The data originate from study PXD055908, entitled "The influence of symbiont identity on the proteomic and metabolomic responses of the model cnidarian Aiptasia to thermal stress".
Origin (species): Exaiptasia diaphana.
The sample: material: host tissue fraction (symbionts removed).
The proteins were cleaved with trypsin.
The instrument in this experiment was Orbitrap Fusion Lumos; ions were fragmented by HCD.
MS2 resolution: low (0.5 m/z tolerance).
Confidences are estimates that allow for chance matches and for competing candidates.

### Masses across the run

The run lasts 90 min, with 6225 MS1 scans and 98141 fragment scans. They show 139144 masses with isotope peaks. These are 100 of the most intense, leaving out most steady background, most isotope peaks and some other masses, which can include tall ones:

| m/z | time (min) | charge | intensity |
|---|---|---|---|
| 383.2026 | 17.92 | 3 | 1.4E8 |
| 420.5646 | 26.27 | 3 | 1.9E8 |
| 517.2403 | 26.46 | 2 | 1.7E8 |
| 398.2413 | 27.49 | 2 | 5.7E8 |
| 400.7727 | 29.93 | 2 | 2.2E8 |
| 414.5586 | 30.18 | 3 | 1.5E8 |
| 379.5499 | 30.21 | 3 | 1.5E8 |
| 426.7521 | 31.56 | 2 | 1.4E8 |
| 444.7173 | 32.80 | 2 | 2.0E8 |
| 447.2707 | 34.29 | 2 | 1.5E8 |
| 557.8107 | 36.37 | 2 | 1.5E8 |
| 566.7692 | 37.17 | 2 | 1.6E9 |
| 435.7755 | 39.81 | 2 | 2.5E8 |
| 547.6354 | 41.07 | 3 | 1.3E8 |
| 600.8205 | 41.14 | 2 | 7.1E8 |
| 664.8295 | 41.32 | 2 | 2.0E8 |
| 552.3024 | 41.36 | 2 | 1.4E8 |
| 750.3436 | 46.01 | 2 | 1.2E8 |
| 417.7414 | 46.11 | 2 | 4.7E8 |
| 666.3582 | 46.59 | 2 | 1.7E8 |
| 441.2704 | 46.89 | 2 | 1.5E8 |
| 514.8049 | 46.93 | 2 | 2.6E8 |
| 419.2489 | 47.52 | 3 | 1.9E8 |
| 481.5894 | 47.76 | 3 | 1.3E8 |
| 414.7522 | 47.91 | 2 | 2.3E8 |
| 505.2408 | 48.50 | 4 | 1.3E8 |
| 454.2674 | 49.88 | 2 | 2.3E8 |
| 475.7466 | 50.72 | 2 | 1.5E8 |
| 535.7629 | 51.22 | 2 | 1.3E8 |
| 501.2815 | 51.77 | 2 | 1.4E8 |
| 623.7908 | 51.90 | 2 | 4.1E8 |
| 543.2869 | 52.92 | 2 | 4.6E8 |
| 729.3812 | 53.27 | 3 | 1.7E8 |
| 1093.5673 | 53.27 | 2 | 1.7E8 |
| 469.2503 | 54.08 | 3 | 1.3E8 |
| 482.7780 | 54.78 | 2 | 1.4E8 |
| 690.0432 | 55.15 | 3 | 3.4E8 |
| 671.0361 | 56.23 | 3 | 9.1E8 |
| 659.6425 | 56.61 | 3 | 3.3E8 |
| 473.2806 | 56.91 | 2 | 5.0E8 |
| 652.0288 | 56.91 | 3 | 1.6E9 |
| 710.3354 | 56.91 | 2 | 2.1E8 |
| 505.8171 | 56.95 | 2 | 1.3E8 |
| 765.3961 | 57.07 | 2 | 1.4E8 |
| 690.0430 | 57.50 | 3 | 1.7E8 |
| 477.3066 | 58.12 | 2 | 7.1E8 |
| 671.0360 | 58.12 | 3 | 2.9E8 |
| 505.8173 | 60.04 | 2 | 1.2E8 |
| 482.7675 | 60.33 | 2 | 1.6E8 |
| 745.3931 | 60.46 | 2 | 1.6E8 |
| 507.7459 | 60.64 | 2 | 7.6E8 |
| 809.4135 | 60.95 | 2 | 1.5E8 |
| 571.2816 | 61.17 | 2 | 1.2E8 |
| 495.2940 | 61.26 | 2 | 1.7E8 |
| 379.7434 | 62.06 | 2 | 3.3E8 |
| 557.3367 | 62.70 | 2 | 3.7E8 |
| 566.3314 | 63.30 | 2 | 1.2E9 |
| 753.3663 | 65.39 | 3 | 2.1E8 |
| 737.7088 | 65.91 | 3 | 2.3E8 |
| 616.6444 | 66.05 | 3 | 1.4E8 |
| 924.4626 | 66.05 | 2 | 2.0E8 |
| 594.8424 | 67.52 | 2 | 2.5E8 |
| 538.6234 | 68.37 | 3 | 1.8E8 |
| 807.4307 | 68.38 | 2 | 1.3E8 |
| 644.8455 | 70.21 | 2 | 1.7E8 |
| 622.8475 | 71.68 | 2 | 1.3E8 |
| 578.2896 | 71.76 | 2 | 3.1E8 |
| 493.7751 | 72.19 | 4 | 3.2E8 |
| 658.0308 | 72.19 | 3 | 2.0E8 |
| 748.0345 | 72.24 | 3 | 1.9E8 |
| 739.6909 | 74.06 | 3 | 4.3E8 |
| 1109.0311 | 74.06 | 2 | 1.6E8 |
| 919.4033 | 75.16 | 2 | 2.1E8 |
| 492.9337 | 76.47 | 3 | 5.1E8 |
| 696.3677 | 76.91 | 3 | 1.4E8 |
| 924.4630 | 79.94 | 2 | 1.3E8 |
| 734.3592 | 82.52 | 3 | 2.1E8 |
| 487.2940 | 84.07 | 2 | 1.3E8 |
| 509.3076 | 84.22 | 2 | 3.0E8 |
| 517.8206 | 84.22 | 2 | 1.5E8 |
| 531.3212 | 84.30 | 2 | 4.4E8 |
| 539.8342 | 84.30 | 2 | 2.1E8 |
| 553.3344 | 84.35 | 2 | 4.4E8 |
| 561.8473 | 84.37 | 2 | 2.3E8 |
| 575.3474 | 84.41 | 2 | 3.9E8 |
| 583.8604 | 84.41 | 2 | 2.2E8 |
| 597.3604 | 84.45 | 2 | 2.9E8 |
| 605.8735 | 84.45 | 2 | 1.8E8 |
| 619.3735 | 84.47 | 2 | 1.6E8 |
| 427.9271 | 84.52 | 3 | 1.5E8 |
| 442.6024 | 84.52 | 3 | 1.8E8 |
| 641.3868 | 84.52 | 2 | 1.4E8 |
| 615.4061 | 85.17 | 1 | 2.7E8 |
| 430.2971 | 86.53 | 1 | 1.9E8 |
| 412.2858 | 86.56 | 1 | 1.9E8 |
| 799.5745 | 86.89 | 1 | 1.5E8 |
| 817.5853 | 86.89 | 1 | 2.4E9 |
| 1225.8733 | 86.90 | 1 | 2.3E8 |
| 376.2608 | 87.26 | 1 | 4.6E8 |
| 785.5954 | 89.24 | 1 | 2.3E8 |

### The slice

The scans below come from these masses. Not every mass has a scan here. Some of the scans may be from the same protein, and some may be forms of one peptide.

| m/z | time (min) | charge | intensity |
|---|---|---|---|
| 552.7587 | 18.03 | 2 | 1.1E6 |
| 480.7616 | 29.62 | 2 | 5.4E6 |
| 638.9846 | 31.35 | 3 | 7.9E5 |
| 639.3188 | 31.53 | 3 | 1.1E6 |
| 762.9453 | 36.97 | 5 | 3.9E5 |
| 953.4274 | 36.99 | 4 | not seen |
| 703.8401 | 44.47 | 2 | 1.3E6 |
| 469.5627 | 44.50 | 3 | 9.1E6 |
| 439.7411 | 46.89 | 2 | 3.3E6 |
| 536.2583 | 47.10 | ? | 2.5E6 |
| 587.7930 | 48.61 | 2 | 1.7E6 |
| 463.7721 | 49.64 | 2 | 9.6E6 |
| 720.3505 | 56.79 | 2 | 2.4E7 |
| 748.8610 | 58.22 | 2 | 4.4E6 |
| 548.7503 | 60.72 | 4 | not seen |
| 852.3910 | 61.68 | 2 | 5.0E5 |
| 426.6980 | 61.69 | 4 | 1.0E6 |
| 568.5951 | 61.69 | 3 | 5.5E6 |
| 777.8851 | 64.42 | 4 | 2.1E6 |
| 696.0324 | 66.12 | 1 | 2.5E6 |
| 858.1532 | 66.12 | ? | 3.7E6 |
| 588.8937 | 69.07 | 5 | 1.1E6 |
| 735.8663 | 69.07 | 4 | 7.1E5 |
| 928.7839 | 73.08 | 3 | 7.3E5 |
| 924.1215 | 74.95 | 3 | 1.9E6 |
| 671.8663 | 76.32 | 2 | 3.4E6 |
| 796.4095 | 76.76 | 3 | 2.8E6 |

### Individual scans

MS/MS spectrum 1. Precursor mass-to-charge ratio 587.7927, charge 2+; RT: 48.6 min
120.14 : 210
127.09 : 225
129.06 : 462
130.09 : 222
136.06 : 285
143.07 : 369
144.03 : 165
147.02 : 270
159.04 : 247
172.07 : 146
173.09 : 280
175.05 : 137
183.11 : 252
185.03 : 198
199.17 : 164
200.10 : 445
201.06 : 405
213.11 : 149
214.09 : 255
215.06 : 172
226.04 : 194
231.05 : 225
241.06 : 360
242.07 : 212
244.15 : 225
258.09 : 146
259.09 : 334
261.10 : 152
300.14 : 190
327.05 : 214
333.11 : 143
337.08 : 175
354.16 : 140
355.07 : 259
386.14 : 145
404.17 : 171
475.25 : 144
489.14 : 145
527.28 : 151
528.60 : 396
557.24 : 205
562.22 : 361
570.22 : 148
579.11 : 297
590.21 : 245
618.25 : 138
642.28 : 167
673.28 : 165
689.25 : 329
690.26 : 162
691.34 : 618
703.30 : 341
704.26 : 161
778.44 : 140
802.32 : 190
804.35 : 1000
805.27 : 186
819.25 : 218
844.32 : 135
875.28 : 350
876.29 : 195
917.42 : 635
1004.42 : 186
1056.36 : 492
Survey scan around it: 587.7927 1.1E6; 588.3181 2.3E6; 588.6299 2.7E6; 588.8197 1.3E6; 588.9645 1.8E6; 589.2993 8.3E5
Peaks accounted for: 147.02 y1+, 333.11 y2+, 404.17 y3+, 590.21 y4+, 703.30 y5+, 802.32 y6+, 244.15 b2+, 129.06 y1-H2O+, 386.14 y3-H2O+, 226.04 b2-H2O+, 355.07 b3-H2O+, 159.04 imm(W), 704.26 y5+ M+1
ID: ENEVIE[Carbamidomethyl]AWK
ID confidence: 0.40

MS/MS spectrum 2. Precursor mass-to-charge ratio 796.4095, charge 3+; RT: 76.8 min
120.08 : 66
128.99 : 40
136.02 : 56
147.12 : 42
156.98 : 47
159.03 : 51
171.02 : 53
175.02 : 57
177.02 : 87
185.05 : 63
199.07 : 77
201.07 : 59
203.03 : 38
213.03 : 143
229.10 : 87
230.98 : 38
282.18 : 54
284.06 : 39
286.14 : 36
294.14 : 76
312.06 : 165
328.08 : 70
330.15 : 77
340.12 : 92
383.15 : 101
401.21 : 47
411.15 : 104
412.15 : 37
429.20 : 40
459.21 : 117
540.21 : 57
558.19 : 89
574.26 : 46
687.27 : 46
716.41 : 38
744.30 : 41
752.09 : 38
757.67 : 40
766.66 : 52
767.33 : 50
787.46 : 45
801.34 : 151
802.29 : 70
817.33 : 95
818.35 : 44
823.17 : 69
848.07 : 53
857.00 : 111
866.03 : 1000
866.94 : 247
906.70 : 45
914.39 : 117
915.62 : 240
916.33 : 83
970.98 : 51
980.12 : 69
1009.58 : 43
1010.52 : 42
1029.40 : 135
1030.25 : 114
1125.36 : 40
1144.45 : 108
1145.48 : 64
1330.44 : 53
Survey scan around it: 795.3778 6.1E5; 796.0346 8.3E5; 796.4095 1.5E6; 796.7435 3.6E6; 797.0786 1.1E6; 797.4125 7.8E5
Peaks accounted for: 175.02 y1+, 459.21 y4+, 574.26 y5+, 687.27 y6+, 744.30 y7+, 801.34 y8+, 914.39 y9+, 1144.45 y11+, 716.41 y13++, 817.33 y15++, 866.03 y16++, 915.62 y17++, 980.12 y18++, 230.98 b2+, 330.15 b3+, 429.20 b4+, 558.19 b5+, 156.98 y1-H2O+, 286.14 y2-NH3+, 857.00 y16-H2O++, 970.98 y18-H2O++, 213.03 b2-H2O+, 312.06 b3-H2O+, 411.15 b4-H2O+, 540.21 b5-H2O+, 203.03 a2+, 1029.40 y10+ or y19++, 159.03 imm(W), 412.15 b4-H2O+ M+1, 802.29 y8+ M+1, 1145.48 y11+ M+1
ID: ETVVEVPTTTWDDIGGLDGVKR
ID confidence: 0.99

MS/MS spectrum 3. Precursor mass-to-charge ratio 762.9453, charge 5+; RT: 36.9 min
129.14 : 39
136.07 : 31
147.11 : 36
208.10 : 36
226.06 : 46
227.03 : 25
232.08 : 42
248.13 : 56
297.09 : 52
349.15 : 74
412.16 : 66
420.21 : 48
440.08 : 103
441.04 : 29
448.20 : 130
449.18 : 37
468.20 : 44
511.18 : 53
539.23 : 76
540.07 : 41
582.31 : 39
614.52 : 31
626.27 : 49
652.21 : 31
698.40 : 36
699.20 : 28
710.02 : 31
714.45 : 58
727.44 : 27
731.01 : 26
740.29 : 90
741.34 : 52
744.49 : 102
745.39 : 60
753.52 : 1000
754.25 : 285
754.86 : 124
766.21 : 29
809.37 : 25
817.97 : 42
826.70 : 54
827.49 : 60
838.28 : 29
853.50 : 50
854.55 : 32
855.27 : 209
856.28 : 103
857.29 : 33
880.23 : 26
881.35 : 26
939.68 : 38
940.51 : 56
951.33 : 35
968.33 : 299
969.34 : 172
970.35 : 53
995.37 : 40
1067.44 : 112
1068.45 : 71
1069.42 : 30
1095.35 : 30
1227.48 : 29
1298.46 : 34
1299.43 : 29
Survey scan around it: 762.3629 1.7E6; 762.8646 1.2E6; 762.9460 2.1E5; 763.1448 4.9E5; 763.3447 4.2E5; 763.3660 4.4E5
Peaks accounted for: 147.11 y1+, 582.31 b10++, 753.52 b14++, 853.50 b16++, 968.33 y9-NH3+, 744.49 b14-H2O++ or b6-NH3+, 969.34 y9-NH3+ M+1
ID: RKEEM[Oxidation]AETATPSASEAVQPEPQPDETGEDHDVEGK
ID confidence: 0.90

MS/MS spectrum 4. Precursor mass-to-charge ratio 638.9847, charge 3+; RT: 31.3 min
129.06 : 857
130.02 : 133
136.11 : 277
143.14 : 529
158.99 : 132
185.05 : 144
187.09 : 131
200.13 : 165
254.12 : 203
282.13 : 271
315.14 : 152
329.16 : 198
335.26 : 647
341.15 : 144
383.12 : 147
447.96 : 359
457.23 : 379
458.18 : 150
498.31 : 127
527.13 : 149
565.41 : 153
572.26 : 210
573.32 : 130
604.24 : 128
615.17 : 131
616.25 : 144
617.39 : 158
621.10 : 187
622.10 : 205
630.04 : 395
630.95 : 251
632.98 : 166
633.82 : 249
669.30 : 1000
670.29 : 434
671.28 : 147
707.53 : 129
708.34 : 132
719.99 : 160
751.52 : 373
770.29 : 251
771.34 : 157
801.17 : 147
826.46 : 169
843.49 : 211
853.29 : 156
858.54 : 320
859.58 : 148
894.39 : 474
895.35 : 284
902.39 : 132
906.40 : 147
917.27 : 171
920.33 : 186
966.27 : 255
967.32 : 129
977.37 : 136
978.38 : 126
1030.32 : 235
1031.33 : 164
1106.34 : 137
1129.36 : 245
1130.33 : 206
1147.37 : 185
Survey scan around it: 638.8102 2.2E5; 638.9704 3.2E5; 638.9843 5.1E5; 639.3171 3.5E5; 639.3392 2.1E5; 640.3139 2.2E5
Peaks accounted for: 527.13 y4+, 770.29 y6+, 917.27 y7+, 1030.32 y8+, 1129.36 y9+, 565.41 y9++, 630.04 y10++, 751.52 y13++, 801.17 y14++, 858.54 y15++, 200.13 b2+, 315.14 b3+, 329.16 b7++, 632.98 prec-H2O+++, 771.34 y6+ M+1, 1031.33 y8+ M+1, 1130.33 y9+ M+1
ID: AKDVSGVEVLM[Oxidation]DQHQSR
ID confidence: 0.99

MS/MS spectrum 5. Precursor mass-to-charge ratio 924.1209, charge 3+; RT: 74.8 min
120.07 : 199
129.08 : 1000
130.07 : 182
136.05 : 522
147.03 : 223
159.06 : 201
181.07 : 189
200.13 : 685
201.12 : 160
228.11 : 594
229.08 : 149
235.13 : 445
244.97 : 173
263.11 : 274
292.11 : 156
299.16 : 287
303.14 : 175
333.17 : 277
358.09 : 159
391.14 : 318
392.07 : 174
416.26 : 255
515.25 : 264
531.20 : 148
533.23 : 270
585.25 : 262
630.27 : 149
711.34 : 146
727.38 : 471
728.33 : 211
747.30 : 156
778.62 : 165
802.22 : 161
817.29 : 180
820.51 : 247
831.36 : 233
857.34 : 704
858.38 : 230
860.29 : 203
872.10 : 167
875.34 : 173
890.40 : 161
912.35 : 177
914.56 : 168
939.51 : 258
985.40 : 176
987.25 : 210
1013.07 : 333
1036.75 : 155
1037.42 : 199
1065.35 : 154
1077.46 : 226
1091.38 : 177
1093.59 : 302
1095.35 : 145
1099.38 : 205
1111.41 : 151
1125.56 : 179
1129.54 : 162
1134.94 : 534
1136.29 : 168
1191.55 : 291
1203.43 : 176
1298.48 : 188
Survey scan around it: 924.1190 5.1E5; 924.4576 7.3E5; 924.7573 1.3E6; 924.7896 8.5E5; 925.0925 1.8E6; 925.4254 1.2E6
Peaks accounted for: 147.03 y1+, 333.17 y2+, 533.23 y4+, 747.30 y6+, 1091.38 y10+, 1037.42 y19++, 1093.59 y20++, 1129.54 y21++, 872.10 y25+++, 228.11 b2+, 299.16 b3+, 585.25 b6+, 515.25 y4-H2O+, 831.36 b16-H2O++, 200.13 a2+, 129.08 a1+ or y1-H2O+, 159.06 imm(W)
ID: [Carbamidomethyl]-VAATNALC[Carbamidomethyl]DQLIGTGHSDAATIAEWK
ID confidence: 0.40

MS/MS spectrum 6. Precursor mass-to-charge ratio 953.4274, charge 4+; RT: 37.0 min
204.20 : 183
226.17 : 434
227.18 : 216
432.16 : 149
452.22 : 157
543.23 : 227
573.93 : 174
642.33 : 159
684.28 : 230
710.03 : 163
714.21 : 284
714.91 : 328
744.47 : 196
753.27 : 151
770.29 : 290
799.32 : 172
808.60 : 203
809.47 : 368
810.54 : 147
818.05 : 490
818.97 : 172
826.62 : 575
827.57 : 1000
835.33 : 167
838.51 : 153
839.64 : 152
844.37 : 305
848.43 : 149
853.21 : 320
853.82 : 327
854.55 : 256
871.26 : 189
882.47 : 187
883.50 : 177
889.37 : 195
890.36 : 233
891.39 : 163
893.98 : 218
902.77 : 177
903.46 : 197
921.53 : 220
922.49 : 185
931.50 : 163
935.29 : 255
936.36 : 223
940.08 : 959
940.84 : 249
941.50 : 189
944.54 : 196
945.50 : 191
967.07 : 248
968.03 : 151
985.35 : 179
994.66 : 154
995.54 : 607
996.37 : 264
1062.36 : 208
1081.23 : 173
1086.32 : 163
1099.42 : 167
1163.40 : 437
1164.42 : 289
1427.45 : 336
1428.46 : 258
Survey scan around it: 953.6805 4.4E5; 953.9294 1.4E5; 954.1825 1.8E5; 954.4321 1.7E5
Peaks accounted for: 204.20 y2+, 432.16 y4+, 684.28 y6+, 799.32 y7+, 985.35 y9+, 1086.32 y10+, 1427.45 y13+, 714.21 y13++, 940.08 y17++, 543.23 b4+, 890.36 b7+, 1062.36 b9+, 1163.40 b10+, 710.03 b13++, 753.27 b14++, 818.05 b15++, 853.82 b16++, 902.77 b17++, 967.07 b18++, 893.98 b17-H2O++, 891.39 b7+ M+1, 1164.42 b10+ M+1, 1428.46 y13+ M+1
ID: RKEEM[Oxidation]AETATPSASEAVQPEPQPDETGEDHDVEGK
ID confidence: 0.99

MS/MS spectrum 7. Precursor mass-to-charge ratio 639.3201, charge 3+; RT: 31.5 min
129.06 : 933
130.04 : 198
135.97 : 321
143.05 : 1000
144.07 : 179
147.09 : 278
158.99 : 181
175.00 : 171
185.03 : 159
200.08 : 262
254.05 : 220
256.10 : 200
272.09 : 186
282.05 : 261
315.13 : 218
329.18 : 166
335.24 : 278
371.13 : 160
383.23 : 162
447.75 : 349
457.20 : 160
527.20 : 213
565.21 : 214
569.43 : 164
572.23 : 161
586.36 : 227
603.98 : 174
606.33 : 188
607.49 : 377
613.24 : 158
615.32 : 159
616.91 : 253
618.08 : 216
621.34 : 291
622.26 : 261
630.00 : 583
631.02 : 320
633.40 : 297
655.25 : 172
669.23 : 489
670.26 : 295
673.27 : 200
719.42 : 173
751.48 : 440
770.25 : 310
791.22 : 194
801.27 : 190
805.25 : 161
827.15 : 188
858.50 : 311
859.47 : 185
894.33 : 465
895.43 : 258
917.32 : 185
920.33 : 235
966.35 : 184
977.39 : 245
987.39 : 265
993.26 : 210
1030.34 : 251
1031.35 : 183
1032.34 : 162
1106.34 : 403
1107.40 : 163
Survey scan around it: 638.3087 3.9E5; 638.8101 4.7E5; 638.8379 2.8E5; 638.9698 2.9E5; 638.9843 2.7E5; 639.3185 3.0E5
Peaks accounted for: 175.00 y1+, 527.20 y4+, 655.25 y5+, 770.25 y6+, 917.32 y7+, 1030.34 y8+, 565.21 y9++, 630.00 y10++, 751.48 y13++, 801.27 y14++, 858.50 y15++, 200.08 b2+, 315.13 b3+, 329.18 b7++, 1031.35 y8+ M+1
ID: AKDVSGVEVLM[Oxidation]DQHQSR at M+1
ID confidence: 0.99

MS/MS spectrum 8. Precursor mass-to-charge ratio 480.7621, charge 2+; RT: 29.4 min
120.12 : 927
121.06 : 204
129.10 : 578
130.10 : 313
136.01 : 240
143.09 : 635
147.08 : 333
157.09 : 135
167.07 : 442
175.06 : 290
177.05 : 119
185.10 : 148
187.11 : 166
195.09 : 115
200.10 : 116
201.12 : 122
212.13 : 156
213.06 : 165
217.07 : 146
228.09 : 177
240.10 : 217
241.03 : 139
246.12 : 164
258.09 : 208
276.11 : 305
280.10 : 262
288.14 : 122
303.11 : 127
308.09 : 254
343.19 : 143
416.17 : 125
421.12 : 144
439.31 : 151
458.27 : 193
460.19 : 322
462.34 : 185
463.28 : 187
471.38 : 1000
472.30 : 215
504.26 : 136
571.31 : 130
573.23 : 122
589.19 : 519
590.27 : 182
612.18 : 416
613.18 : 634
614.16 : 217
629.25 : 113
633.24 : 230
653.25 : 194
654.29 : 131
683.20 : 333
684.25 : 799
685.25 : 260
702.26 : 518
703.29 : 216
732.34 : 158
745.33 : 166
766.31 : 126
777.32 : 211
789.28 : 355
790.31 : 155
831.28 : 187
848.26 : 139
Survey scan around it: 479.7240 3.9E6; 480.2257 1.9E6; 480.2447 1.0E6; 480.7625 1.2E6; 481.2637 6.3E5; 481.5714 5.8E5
Peaks accounted for: 147.08 y1+, 276.11 y2+, 439.31 y3+, 653.25 y5+, 766.31 y6+, 308.09 b2+, 421.12 b3+, 129.10 y1-H2O+, 258.09 y2-H2O+, 504.26 b4-H2O+, 167.07 a1+, 280.10 a2+, 471.38 prec-H2O++, 136.01 imm(Y)
ID: H[Carbamidomethyl]ILTYEK
ID confidence: 0.65
Other contenders: [Carbamidomethyl]-HILTYEK - 0.25

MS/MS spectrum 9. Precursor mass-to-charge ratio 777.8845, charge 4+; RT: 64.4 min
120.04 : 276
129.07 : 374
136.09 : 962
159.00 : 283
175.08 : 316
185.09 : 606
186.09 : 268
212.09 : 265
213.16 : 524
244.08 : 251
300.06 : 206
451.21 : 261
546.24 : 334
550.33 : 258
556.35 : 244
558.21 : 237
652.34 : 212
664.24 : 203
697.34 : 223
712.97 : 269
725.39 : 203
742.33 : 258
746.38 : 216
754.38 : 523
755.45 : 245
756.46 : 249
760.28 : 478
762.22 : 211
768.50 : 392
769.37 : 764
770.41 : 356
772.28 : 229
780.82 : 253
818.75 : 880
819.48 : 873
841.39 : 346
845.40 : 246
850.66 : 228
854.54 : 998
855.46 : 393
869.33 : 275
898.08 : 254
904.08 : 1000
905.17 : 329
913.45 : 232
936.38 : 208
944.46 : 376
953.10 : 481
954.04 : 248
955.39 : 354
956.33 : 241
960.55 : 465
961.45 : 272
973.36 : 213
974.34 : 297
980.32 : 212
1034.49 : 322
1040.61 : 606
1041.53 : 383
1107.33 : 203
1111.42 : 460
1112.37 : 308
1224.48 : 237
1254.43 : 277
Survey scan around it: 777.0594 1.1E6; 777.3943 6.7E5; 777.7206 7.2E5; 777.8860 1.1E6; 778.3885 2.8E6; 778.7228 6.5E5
Peaks accounted for: 175.08 y1+, 974.34 y8+, 1111.42 y9+, 556.35 y9++, 1224.48 y10+, 712.97 y12++, 854.54 y15++, 904.08 y16++, 960.55 y17++, 1040.61 y18++, 780.82 y20+++, 213.16 b2+, 558.21 b5+, 769.37 b7+, 185.09 a2+, 818.75 y14++ or y21+++, 136.09 imm(Y), 1112.37 y9+ M+1
ID: VIETDPNPYC[Carbamidomethyl]IVAPDTVIHC[Carbamidomethyl]EGEPVKR
ID confidence: 0.99

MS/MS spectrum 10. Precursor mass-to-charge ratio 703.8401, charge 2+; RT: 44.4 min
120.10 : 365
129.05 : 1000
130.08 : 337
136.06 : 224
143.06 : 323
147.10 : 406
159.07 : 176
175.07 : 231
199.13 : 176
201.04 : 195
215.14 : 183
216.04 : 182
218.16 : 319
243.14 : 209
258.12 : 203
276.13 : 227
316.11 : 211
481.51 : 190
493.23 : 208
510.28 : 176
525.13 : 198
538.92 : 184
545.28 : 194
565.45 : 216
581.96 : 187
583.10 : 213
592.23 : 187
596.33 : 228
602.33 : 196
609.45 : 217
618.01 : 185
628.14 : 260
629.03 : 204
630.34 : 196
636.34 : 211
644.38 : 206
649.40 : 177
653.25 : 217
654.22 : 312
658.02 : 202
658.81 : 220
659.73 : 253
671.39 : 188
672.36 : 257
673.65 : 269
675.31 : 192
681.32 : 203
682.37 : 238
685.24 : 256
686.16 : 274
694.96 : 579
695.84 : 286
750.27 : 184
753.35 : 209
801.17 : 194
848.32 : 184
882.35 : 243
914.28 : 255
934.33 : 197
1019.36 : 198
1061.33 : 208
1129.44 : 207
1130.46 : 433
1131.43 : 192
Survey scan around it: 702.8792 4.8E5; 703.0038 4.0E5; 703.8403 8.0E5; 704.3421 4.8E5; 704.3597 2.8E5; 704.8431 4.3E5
Peaks accounted for: 147.10 y1+, 218.16 y2+, 493.23 y4+, 753.35 y6+, 882.35 y7+, 1019.36 y8+, 510.28 y8++, 538.92 y9++, 596.33 y10++, 653.25 y11++, 216.04 b2+, 525.13 b5+, 654.22 b6+, 801.17 b7+, 914.28 b8+, 1061.33 b9+, 129.05 y1-H2O+, 199.13 b2-NH3+, 694.96 prec-H2O++, 120.10 imm(F)
ID: TNDGHEFLFQAK
ID confidence: 0.99

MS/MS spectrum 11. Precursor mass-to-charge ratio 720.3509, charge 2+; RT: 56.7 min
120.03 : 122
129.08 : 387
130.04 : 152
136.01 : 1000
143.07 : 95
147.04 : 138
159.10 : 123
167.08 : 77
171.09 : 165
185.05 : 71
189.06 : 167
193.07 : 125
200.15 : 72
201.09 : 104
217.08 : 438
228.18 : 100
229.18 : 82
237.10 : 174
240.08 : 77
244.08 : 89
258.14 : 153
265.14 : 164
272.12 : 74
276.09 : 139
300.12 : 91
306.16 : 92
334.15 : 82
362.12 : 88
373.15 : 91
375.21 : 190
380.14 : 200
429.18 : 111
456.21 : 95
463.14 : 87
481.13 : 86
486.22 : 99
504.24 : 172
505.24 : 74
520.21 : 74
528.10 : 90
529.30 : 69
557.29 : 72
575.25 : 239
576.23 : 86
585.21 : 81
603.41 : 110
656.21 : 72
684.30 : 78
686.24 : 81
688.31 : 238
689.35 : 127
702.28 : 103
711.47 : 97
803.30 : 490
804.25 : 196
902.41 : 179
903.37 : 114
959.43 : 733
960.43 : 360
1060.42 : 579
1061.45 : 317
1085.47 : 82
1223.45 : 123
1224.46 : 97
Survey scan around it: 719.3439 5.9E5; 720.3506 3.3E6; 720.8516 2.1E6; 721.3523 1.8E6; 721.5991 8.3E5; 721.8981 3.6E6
Peaks accounted for: 147.04 y1+, 276.09 y2+, 375.21 y3+, 504.24 y4+, 575.25 y5+, 688.31 y6+, 803.30 y7+, 902.41 y8+, 959.43 y9+, 1060.42 y10+, 1223.45 y11+, 217.08 b2+, 380.14 b3+, 481.13 b4+, 129.08 y1-H2O+, 258.14 y2-H2O+, 486.22 y4-H2O+, 557.29 y5-H2O+, 362.12 b3-H2O+, 463.14 b4-H2O+, 520.21 b5-H2O+, 189.06 a2+, 711.47 prec-H2O++, 136.01 imm(Y), 505.24 y4+ M+1, 576.23 y5+ M+1, 689.35 y6+ M+1, 804.25 y7+ M+1, 903.37 y8+ M+1, 960.43 y9+ M+1, 1061.45 y10+ M+1, 1224.46 y11+ M+1
ID: TDYTGVDIAEVEK
ID confidence: 0.99

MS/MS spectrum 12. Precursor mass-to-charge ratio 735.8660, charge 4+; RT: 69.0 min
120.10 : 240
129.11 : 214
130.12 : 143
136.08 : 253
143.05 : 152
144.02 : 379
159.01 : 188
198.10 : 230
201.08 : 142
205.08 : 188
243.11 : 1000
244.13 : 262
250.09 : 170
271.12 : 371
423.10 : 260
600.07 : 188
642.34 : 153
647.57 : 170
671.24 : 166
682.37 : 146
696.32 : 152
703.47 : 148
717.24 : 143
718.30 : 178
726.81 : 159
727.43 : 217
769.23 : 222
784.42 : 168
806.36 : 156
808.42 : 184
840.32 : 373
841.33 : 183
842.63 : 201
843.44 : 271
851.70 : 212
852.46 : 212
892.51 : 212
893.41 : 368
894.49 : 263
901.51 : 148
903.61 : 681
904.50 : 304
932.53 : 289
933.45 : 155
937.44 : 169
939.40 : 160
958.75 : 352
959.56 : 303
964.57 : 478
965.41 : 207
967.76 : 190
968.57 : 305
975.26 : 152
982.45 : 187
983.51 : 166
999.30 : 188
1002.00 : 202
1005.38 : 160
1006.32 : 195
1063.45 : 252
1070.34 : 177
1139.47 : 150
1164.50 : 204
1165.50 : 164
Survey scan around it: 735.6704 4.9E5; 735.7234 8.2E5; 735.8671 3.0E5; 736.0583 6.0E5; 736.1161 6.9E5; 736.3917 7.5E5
Peaks accounted for: 682.37 y5+, 769.23 y6+, 840.32 y7+, 939.40 y8+, 1139.47 y10+, 784.42 y14++, 159.01 b2+, 696.32 b7+, 808.42 b16++, 901.51 b18++, 937.44 b19++, 892.51 b18-H2O++, 136.08 imm(Y), 841.33 y7+ M+1
ID: SASSEHPAAHPLSTLESVAEVASDYTKR
ID confidence: 0.90

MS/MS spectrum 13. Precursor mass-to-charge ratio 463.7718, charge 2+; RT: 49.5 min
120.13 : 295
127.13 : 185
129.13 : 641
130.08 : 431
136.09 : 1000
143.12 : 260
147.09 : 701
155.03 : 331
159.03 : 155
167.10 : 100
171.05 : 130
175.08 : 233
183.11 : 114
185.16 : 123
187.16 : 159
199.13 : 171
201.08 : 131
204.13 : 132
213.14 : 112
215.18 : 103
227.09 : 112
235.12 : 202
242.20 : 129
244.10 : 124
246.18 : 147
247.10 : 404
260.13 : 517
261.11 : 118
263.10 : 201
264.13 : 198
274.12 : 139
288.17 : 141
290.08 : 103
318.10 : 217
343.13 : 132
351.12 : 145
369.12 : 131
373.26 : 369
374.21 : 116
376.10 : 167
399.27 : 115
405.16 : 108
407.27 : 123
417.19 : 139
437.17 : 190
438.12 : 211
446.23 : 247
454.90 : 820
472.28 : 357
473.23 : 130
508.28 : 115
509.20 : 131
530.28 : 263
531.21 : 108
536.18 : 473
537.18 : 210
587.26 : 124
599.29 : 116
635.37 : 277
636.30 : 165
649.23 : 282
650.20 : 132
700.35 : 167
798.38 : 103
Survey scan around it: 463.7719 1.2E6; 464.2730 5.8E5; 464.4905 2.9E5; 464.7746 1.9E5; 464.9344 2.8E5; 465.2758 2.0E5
Peaks accounted for: 147.09 y1+, 260.13 y2+, 373.26 y3+, 472.28 y4+, 635.37 y5+, 798.38 y6+, 129.13 y1-H2O+, 274.12 b2-H2O+, 437.17 b3-H2O+, 438.12 b3-NH3+, 536.18 b4-H2O+, 454.90 prec-H2O++, 136.09 imm(Y), 374.21 y3+ M+1, 473.23 y4+ M+1
ID: QYYVILK
ID confidence: 0.99

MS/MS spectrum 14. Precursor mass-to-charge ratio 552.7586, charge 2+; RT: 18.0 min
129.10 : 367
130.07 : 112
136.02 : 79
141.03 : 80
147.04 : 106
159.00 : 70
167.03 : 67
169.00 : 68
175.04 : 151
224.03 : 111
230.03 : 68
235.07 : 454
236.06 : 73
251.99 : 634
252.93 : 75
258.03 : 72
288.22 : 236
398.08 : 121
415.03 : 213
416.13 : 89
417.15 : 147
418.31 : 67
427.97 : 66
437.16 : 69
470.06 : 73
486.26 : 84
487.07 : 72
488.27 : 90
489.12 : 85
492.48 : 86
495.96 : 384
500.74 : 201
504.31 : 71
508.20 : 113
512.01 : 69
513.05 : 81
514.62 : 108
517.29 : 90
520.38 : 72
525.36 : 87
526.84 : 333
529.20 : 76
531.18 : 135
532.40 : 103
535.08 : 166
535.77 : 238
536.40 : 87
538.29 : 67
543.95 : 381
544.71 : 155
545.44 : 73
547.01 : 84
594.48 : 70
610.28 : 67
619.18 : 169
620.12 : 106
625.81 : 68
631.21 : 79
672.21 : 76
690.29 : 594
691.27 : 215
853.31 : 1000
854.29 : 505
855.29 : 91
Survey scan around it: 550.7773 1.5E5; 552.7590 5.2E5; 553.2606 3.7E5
Peaks accounted for: 175.04 y1+, 288.22 y2+, 417.15 y3+, 619.18 y5+, 690.29 y6+, 853.31 y7+, 495.96 y8++, 251.99 b2+, 415.03 b3+, 486.26 b4+, 672.21 y6-H2O+, 235.07 b2-NH3+, 398.08 b3-NH3+, 224.03 a2+, 543.95 prec-H2O++, 136.02 imm(Y), 691.27 y6+ M+1, 854.29 y7+ M+1
ID: NHYASDEIR
ID confidence: 0.99

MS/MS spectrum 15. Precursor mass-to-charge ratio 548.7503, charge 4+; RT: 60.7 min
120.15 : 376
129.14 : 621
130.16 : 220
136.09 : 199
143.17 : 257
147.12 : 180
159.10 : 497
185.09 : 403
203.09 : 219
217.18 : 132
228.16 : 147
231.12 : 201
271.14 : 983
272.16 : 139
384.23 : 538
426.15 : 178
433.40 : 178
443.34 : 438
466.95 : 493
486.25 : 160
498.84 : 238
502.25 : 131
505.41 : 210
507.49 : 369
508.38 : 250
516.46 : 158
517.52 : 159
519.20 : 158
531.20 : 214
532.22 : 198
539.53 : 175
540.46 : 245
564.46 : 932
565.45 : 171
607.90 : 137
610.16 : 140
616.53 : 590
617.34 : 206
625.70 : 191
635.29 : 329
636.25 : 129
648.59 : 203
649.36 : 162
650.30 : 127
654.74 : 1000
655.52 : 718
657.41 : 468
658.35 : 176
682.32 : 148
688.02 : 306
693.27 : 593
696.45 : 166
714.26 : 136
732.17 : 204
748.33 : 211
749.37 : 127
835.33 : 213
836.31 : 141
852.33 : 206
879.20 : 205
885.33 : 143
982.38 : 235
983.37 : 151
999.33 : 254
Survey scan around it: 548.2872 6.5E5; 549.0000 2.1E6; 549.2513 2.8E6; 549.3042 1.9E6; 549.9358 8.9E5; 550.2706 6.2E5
Peaks accounted for: 147.12 y1+, 635.29 y5+, 748.33 y6+, 885.33 y7+, 443.34 y7++, 564.46 y9++, 657.41 y10++, 616.53 y14+++, 693.27 y16+++, 231.12 b2+, 732.17 b6+, 879.20 b7+, 129.14 y1-H2O+, 203.09 a2+, 507.49 y4+ or y8++, 654.74 b10++ or y15+++, 120.15 imm(F), 159.10 imm(W), 636.25 y5+ M+1, 749.37 y6+ M+1
ID: DDDDRDFWIEHIKEC[Carbamidomethyl]AK
ID confidence: 0.99

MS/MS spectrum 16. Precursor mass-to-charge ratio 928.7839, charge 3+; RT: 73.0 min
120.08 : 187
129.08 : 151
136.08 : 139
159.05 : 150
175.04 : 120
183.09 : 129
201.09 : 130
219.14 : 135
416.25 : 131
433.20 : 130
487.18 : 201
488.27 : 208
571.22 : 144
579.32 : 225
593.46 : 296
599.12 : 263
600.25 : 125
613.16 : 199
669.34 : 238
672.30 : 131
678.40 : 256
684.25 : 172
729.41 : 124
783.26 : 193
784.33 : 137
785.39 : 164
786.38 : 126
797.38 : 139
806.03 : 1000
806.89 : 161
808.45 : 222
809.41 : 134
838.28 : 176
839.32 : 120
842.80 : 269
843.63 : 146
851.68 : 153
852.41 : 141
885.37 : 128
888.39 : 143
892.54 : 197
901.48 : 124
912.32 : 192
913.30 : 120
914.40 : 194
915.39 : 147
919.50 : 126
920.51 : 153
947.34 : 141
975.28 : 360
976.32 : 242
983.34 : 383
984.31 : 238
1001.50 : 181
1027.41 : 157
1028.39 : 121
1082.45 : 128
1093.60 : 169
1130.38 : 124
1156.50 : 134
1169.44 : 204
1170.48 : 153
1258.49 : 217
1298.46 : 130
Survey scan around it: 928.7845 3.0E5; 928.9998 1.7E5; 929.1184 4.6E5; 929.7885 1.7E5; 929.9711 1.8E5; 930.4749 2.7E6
Relative to scan 12, this peptide measures about 156.11 Da lighter. Shared peaks include scan 12's b2+, b16++ and b18++. Shifted by that mass: that scan's y6+ to 613.16 (y5+ here), y7+ to 684.25 (y6+ here), y8+ to 783.26 (y7+ here), y10+ to 983.34 (y9+ here).
Peaks accounted for: 613.16 y5+, 684.25 y6+, 783.26 y7+, 912.32 y8+, 983.34 y9+, 1082.45 y10+, 1169.44 y11+, 1298.46 y12+, 1093.60 y21++, 159.05 b2+, 599.12 b6+, 838.28 b9+, 975.28 b10+, 488.27 b10++, 593.46 b12++, 808.45 b16++, 901.48 b18++, 1001.50 b20++, 678.40 b14-H2O++, 842.80 b17-H2O++, 892.54 b18-H2O++, 947.34 a10+, 136.08 imm(Y), 600.25 b6+ M+1, 839.32 b9+ M+1, 913.30 y8+ M+1, 976.32 b10+ M+1, 984.31 y9+ M+1, 1170.48 y11+ M+1
ID: SASSEHPAAHPLSTLESVAEVASDYTK
ID confidence: 0.99

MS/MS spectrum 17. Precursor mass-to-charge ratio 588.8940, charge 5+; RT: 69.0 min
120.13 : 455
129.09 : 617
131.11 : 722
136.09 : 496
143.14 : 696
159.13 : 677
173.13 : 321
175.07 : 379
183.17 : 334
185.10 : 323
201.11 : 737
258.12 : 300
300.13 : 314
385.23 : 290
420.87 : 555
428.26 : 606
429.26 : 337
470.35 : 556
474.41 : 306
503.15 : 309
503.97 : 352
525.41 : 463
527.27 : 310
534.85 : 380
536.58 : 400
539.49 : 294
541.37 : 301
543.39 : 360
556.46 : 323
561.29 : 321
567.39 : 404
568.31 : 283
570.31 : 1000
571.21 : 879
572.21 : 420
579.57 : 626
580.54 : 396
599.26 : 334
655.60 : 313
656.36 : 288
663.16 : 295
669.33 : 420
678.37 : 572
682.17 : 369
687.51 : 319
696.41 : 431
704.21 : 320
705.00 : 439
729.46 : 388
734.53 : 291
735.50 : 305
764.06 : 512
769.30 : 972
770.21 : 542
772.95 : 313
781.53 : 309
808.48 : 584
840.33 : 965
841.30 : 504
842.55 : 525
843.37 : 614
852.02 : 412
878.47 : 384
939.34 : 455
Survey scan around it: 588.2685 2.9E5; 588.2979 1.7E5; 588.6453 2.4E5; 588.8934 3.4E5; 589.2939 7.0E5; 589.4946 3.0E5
Same neutral mass as scan 12, in a different charge state and at about the same time. The peaks in common include scan 12's b2+, b16++, y5+, y6+, y7+ and y8+.
Peaks accounted for: 175.07 y1+, 567.39 y4+, 682.17 y5+, 769.30 y6+, 385.23 y6++, 840.33 y7+, 939.34 y8+, 663.16 y12++, 878.47 y16++, 159.13 b2+, 599.26 b6+, 687.51 b14++, 808.48 b16++, 539.49 b16+++, 852.02 b17++, 131.11 a2+, 136.09 imm(Y), 770.21 y6+ M+1, 841.30 y7+ M+1
ID: SASSEHPAAHPLSTLESVAEVASDYTKR
ID confidence: 0.99

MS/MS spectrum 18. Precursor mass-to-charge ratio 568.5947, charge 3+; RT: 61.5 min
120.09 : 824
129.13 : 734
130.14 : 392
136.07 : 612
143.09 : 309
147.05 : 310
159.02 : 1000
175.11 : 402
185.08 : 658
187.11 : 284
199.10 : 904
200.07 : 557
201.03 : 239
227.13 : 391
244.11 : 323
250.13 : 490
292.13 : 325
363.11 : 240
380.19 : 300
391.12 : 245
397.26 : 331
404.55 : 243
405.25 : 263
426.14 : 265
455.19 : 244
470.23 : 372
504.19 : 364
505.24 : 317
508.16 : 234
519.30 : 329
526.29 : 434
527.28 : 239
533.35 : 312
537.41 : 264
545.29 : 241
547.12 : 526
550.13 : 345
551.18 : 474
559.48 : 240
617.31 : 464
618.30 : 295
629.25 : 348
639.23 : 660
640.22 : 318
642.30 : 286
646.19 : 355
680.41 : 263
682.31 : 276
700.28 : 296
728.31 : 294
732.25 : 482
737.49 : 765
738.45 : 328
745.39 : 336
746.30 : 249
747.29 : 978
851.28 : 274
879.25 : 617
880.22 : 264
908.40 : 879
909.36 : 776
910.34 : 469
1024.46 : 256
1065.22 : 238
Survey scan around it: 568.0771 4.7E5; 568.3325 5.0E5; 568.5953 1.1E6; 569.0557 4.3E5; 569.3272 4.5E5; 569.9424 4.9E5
Relative to scan 15, this peptide measures about 488.21 Da lighter. The peaks in common include scan 15's b6+, b7+ and y1+. Moved by the same mass: that scan's y7+ to 397.26 (y3+ here).
Peaks accounted for: 147.05 y1+, 397.26 y3+, 526.29 y4+, 639.23 y5+, 737.49 y11++, 617.31 b5+, 732.25 b6+, 879.25 b7+, 1065.22 b8+, 533.35 b8++, 129.13 y1-H2O+, 508.16 y4-H2O+, 728.31 y11-H2O++, 120.09 imm(F), 159.02 imm(W), 640.22 y5+ M+1, 880.22 b7+ M+1
ID: DDDDRDFWIEHIK
ID confidence: 0.99

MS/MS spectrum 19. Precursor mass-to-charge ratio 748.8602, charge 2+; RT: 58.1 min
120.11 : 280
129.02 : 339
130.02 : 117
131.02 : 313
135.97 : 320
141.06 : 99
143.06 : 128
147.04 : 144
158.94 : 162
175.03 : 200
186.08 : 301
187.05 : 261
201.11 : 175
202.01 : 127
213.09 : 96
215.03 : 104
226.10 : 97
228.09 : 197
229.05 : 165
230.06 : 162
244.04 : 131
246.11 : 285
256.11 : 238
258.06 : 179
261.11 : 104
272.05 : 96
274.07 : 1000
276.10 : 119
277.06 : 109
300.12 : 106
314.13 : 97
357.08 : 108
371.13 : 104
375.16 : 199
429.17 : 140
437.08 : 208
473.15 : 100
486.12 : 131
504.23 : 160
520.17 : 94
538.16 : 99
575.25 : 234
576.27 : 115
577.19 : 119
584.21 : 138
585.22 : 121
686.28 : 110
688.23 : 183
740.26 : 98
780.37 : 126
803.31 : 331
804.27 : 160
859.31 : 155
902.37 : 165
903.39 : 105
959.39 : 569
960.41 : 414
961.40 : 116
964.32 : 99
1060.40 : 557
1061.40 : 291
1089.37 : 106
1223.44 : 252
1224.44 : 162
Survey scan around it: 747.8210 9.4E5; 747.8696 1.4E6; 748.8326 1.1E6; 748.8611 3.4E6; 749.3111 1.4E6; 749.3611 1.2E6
Relative to scan 11, the neutral mass is about 57.02 Da heavier. Recurring here: that scan's y4+, y5+, y6+, y7+, y8+, y9+, y10+ and y11+. Shifted by that mass: that scan's b2+ to 274.07, b3+ to 437.08, b4+ to 538.16.
Peaks accounted for: 147.04 y1+, 276.10 y2+, 375.16 y3+, 504.23 y4+, 575.25 y5+, 688.23 y6+, 803.31 y7+, 902.37 y8+, 959.39 y9+, 1060.40 y10+, 1223.44 y11+, 158.94 b1+, 274.07 b2+, 437.08 b3+, 538.16 b4+, 129.02 y1-H2O+, 258.06 y2-H2O+, 357.08 y3-H2O+, 486.12 y4-H2O+, 520.17 b4-H2O+, 577.19 b5-H2O+, 131.02 a1+, 246.11 a2+, 135.97 imm(Y), 576.27 y5+ M+1, 804.27 y7+ M+1, 903.39 y8+ M+1, 960.41 y9+ M+1, 1061.40 y10+ M+1, 1224.44 y11+ M+1
ID: [Carbamidomethyl]-TDYTGVDIAEVEK
ID confidence: 0.85

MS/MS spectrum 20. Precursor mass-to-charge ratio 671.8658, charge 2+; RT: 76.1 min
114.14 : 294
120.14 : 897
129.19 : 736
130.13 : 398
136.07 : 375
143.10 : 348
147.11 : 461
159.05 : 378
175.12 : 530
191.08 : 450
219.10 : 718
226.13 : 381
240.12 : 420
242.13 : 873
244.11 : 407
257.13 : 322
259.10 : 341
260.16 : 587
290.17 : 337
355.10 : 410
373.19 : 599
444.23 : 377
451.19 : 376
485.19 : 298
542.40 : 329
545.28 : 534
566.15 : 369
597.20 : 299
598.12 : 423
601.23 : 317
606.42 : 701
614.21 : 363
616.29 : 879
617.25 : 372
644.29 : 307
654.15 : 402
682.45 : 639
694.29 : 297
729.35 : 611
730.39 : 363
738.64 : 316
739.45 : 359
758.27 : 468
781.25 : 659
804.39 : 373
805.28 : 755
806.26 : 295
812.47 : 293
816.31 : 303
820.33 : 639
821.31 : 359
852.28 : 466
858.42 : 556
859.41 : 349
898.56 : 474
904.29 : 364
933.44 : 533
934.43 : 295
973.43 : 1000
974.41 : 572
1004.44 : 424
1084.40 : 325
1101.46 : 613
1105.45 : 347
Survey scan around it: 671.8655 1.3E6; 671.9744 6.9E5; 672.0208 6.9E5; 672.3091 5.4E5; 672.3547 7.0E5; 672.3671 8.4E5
Peaks accounted for: 147.11 y1+, 260.16 y2+, 373.19 y3+, 444.23 y4+, 545.28 y5+, 616.29 y6+, 729.35 y7+, 858.42 y8+, 973.43 y9+, 1101.46 y10+, 114.14 b1+, 485.19 b4+, 614.21 b5+, 597.20 b5-NH3+, 242.13 y2-H2O+ or b2+, 617.25 y6+ M+1, 730.39 y7+ M+1, 859.41 y8+ M+1, 974.41 y9+ M+1
ID: [Acetyl]-AQQDELATAILK
ID confidence: 0.99

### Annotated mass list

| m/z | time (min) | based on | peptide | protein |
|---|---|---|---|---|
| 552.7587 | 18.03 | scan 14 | NHYASDEIR | Spectrin beta chain (A0A913X4F3) |
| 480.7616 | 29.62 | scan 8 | H[Carbamidomethyl]ILTYEK (site uncertain) | Spectrin beta chain (A0A913X4F3) |
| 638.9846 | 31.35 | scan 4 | AKDVSGVEVLM[Oxidation]DQHQSR | Spectrin beta chain (A0A913X4F3) |
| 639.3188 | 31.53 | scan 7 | AKDVSGVEVLM[Oxidation]DQHQSR at M+1 | Spectrin beta chain (A0A913X4F3) |
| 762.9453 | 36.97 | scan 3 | RKEEM[Oxidation]AETATPSASEAVQPEPQPDETGEDHDVEGK | Spectrin beta chain (A0A913X4F3) |
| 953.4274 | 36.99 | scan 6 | RKEEM[Oxidation]AETATPSASEAVQPEPQPDETGEDHDVEGK | Spectrin beta chain (A0A913X4F3) |
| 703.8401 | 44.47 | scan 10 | TNDGHEFLFQAK | Spectrin beta chain (A0A913X4F3) |
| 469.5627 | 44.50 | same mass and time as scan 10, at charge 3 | TNDGHEFLFQAK | Spectrin beta chain (A0A913X4F3) |
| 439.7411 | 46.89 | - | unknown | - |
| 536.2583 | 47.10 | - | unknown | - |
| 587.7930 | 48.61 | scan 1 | ENEVIE[Carbamidomethyl]AWK (only a guess) | Spectrin beta chain (A0A913X4F3), if the peptide is right |
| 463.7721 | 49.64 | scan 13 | QYYVILK | Spectrin beta chain (A0A913X4F3) |
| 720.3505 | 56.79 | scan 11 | TDYTGVDIAEVEK | Spectrin beta chain (A0A913X4F3) |
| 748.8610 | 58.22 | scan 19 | [Carbamidomethyl]-TDYTGVDIAEVEK | Spectrin beta chain (A0A913X4F3) |
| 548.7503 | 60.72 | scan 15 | DDDDRDFWIEHIKEC[Carbamidomethyl]AK | Spectrin beta chain (A0A913X4F3) |
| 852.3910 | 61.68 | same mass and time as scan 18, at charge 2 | DDDDRDFWIEHIK | Spectrin beta chain (A0A913X4F3) |
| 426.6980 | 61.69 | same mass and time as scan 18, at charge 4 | DDDDRDFWIEHIK | Spectrin beta chain (A0A913X4F3) |
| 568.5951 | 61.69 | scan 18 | DDDDRDFWIEHIK | Spectrin beta chain (A0A913X4F3) |
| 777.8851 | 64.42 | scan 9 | VIETDPNPYC[Carbamidomethyl]IVAPDTVIHC[Carbamidomethyl]EGEPVKR | vesicle-fusing ATPase (A0A913WZ50) |
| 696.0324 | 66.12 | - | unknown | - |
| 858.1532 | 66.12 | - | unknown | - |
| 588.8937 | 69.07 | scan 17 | SASSEHPAAHPLSTLESVAEVASDYTKR | Spectrin beta chain (A0A913X4F3) |
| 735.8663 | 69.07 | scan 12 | SASSEHPAAHPLSTLESVAEVASDYTKR | Spectrin beta chain (A0A913X4F3) |
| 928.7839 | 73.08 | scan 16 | SASSEHPAAHPLSTLESVAEVASDYTK | Spectrin beta chain (A0A913X4F3) |
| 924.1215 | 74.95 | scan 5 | [Carbamidomethyl]-VAATNALC[Carbamidomethyl]DQLIGTGHSDAATIAEWK (only a guess) | Spectrin beta chain (A0A913X4F3), if the peptide is right |
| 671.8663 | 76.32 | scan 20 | [Acetyl]-AQQDELATAILK | vesicle-fusing ATPase (A0A913WZ50) |
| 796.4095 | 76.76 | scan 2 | ETVVEVPTTTWDDIGGLDGVKR | vesicle-fusing ATPase (A0A913WZ50) |

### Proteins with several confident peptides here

- Scans 2, 9 and 20: 3 peptides of vesicle-fusing ATPase (A0A913WZ50). These scans cover residues 2-13, 160-186 and 461-482 of its 803 residues.
- Scans 3, 4, 6, 7, 8, 10, 11, 12, 13, 14, 15, 16, 17, 18 and 19: 11 peptides of Spectrin beta chain (A0A913X4F3). These scans cover residues 1978-2001, 2026-2034, 2087-2099, 2181-2215, 2240-2246, 2258-2285 and 2293-2321 of its 2353 residues. Scans 1 and 5 may belong here too.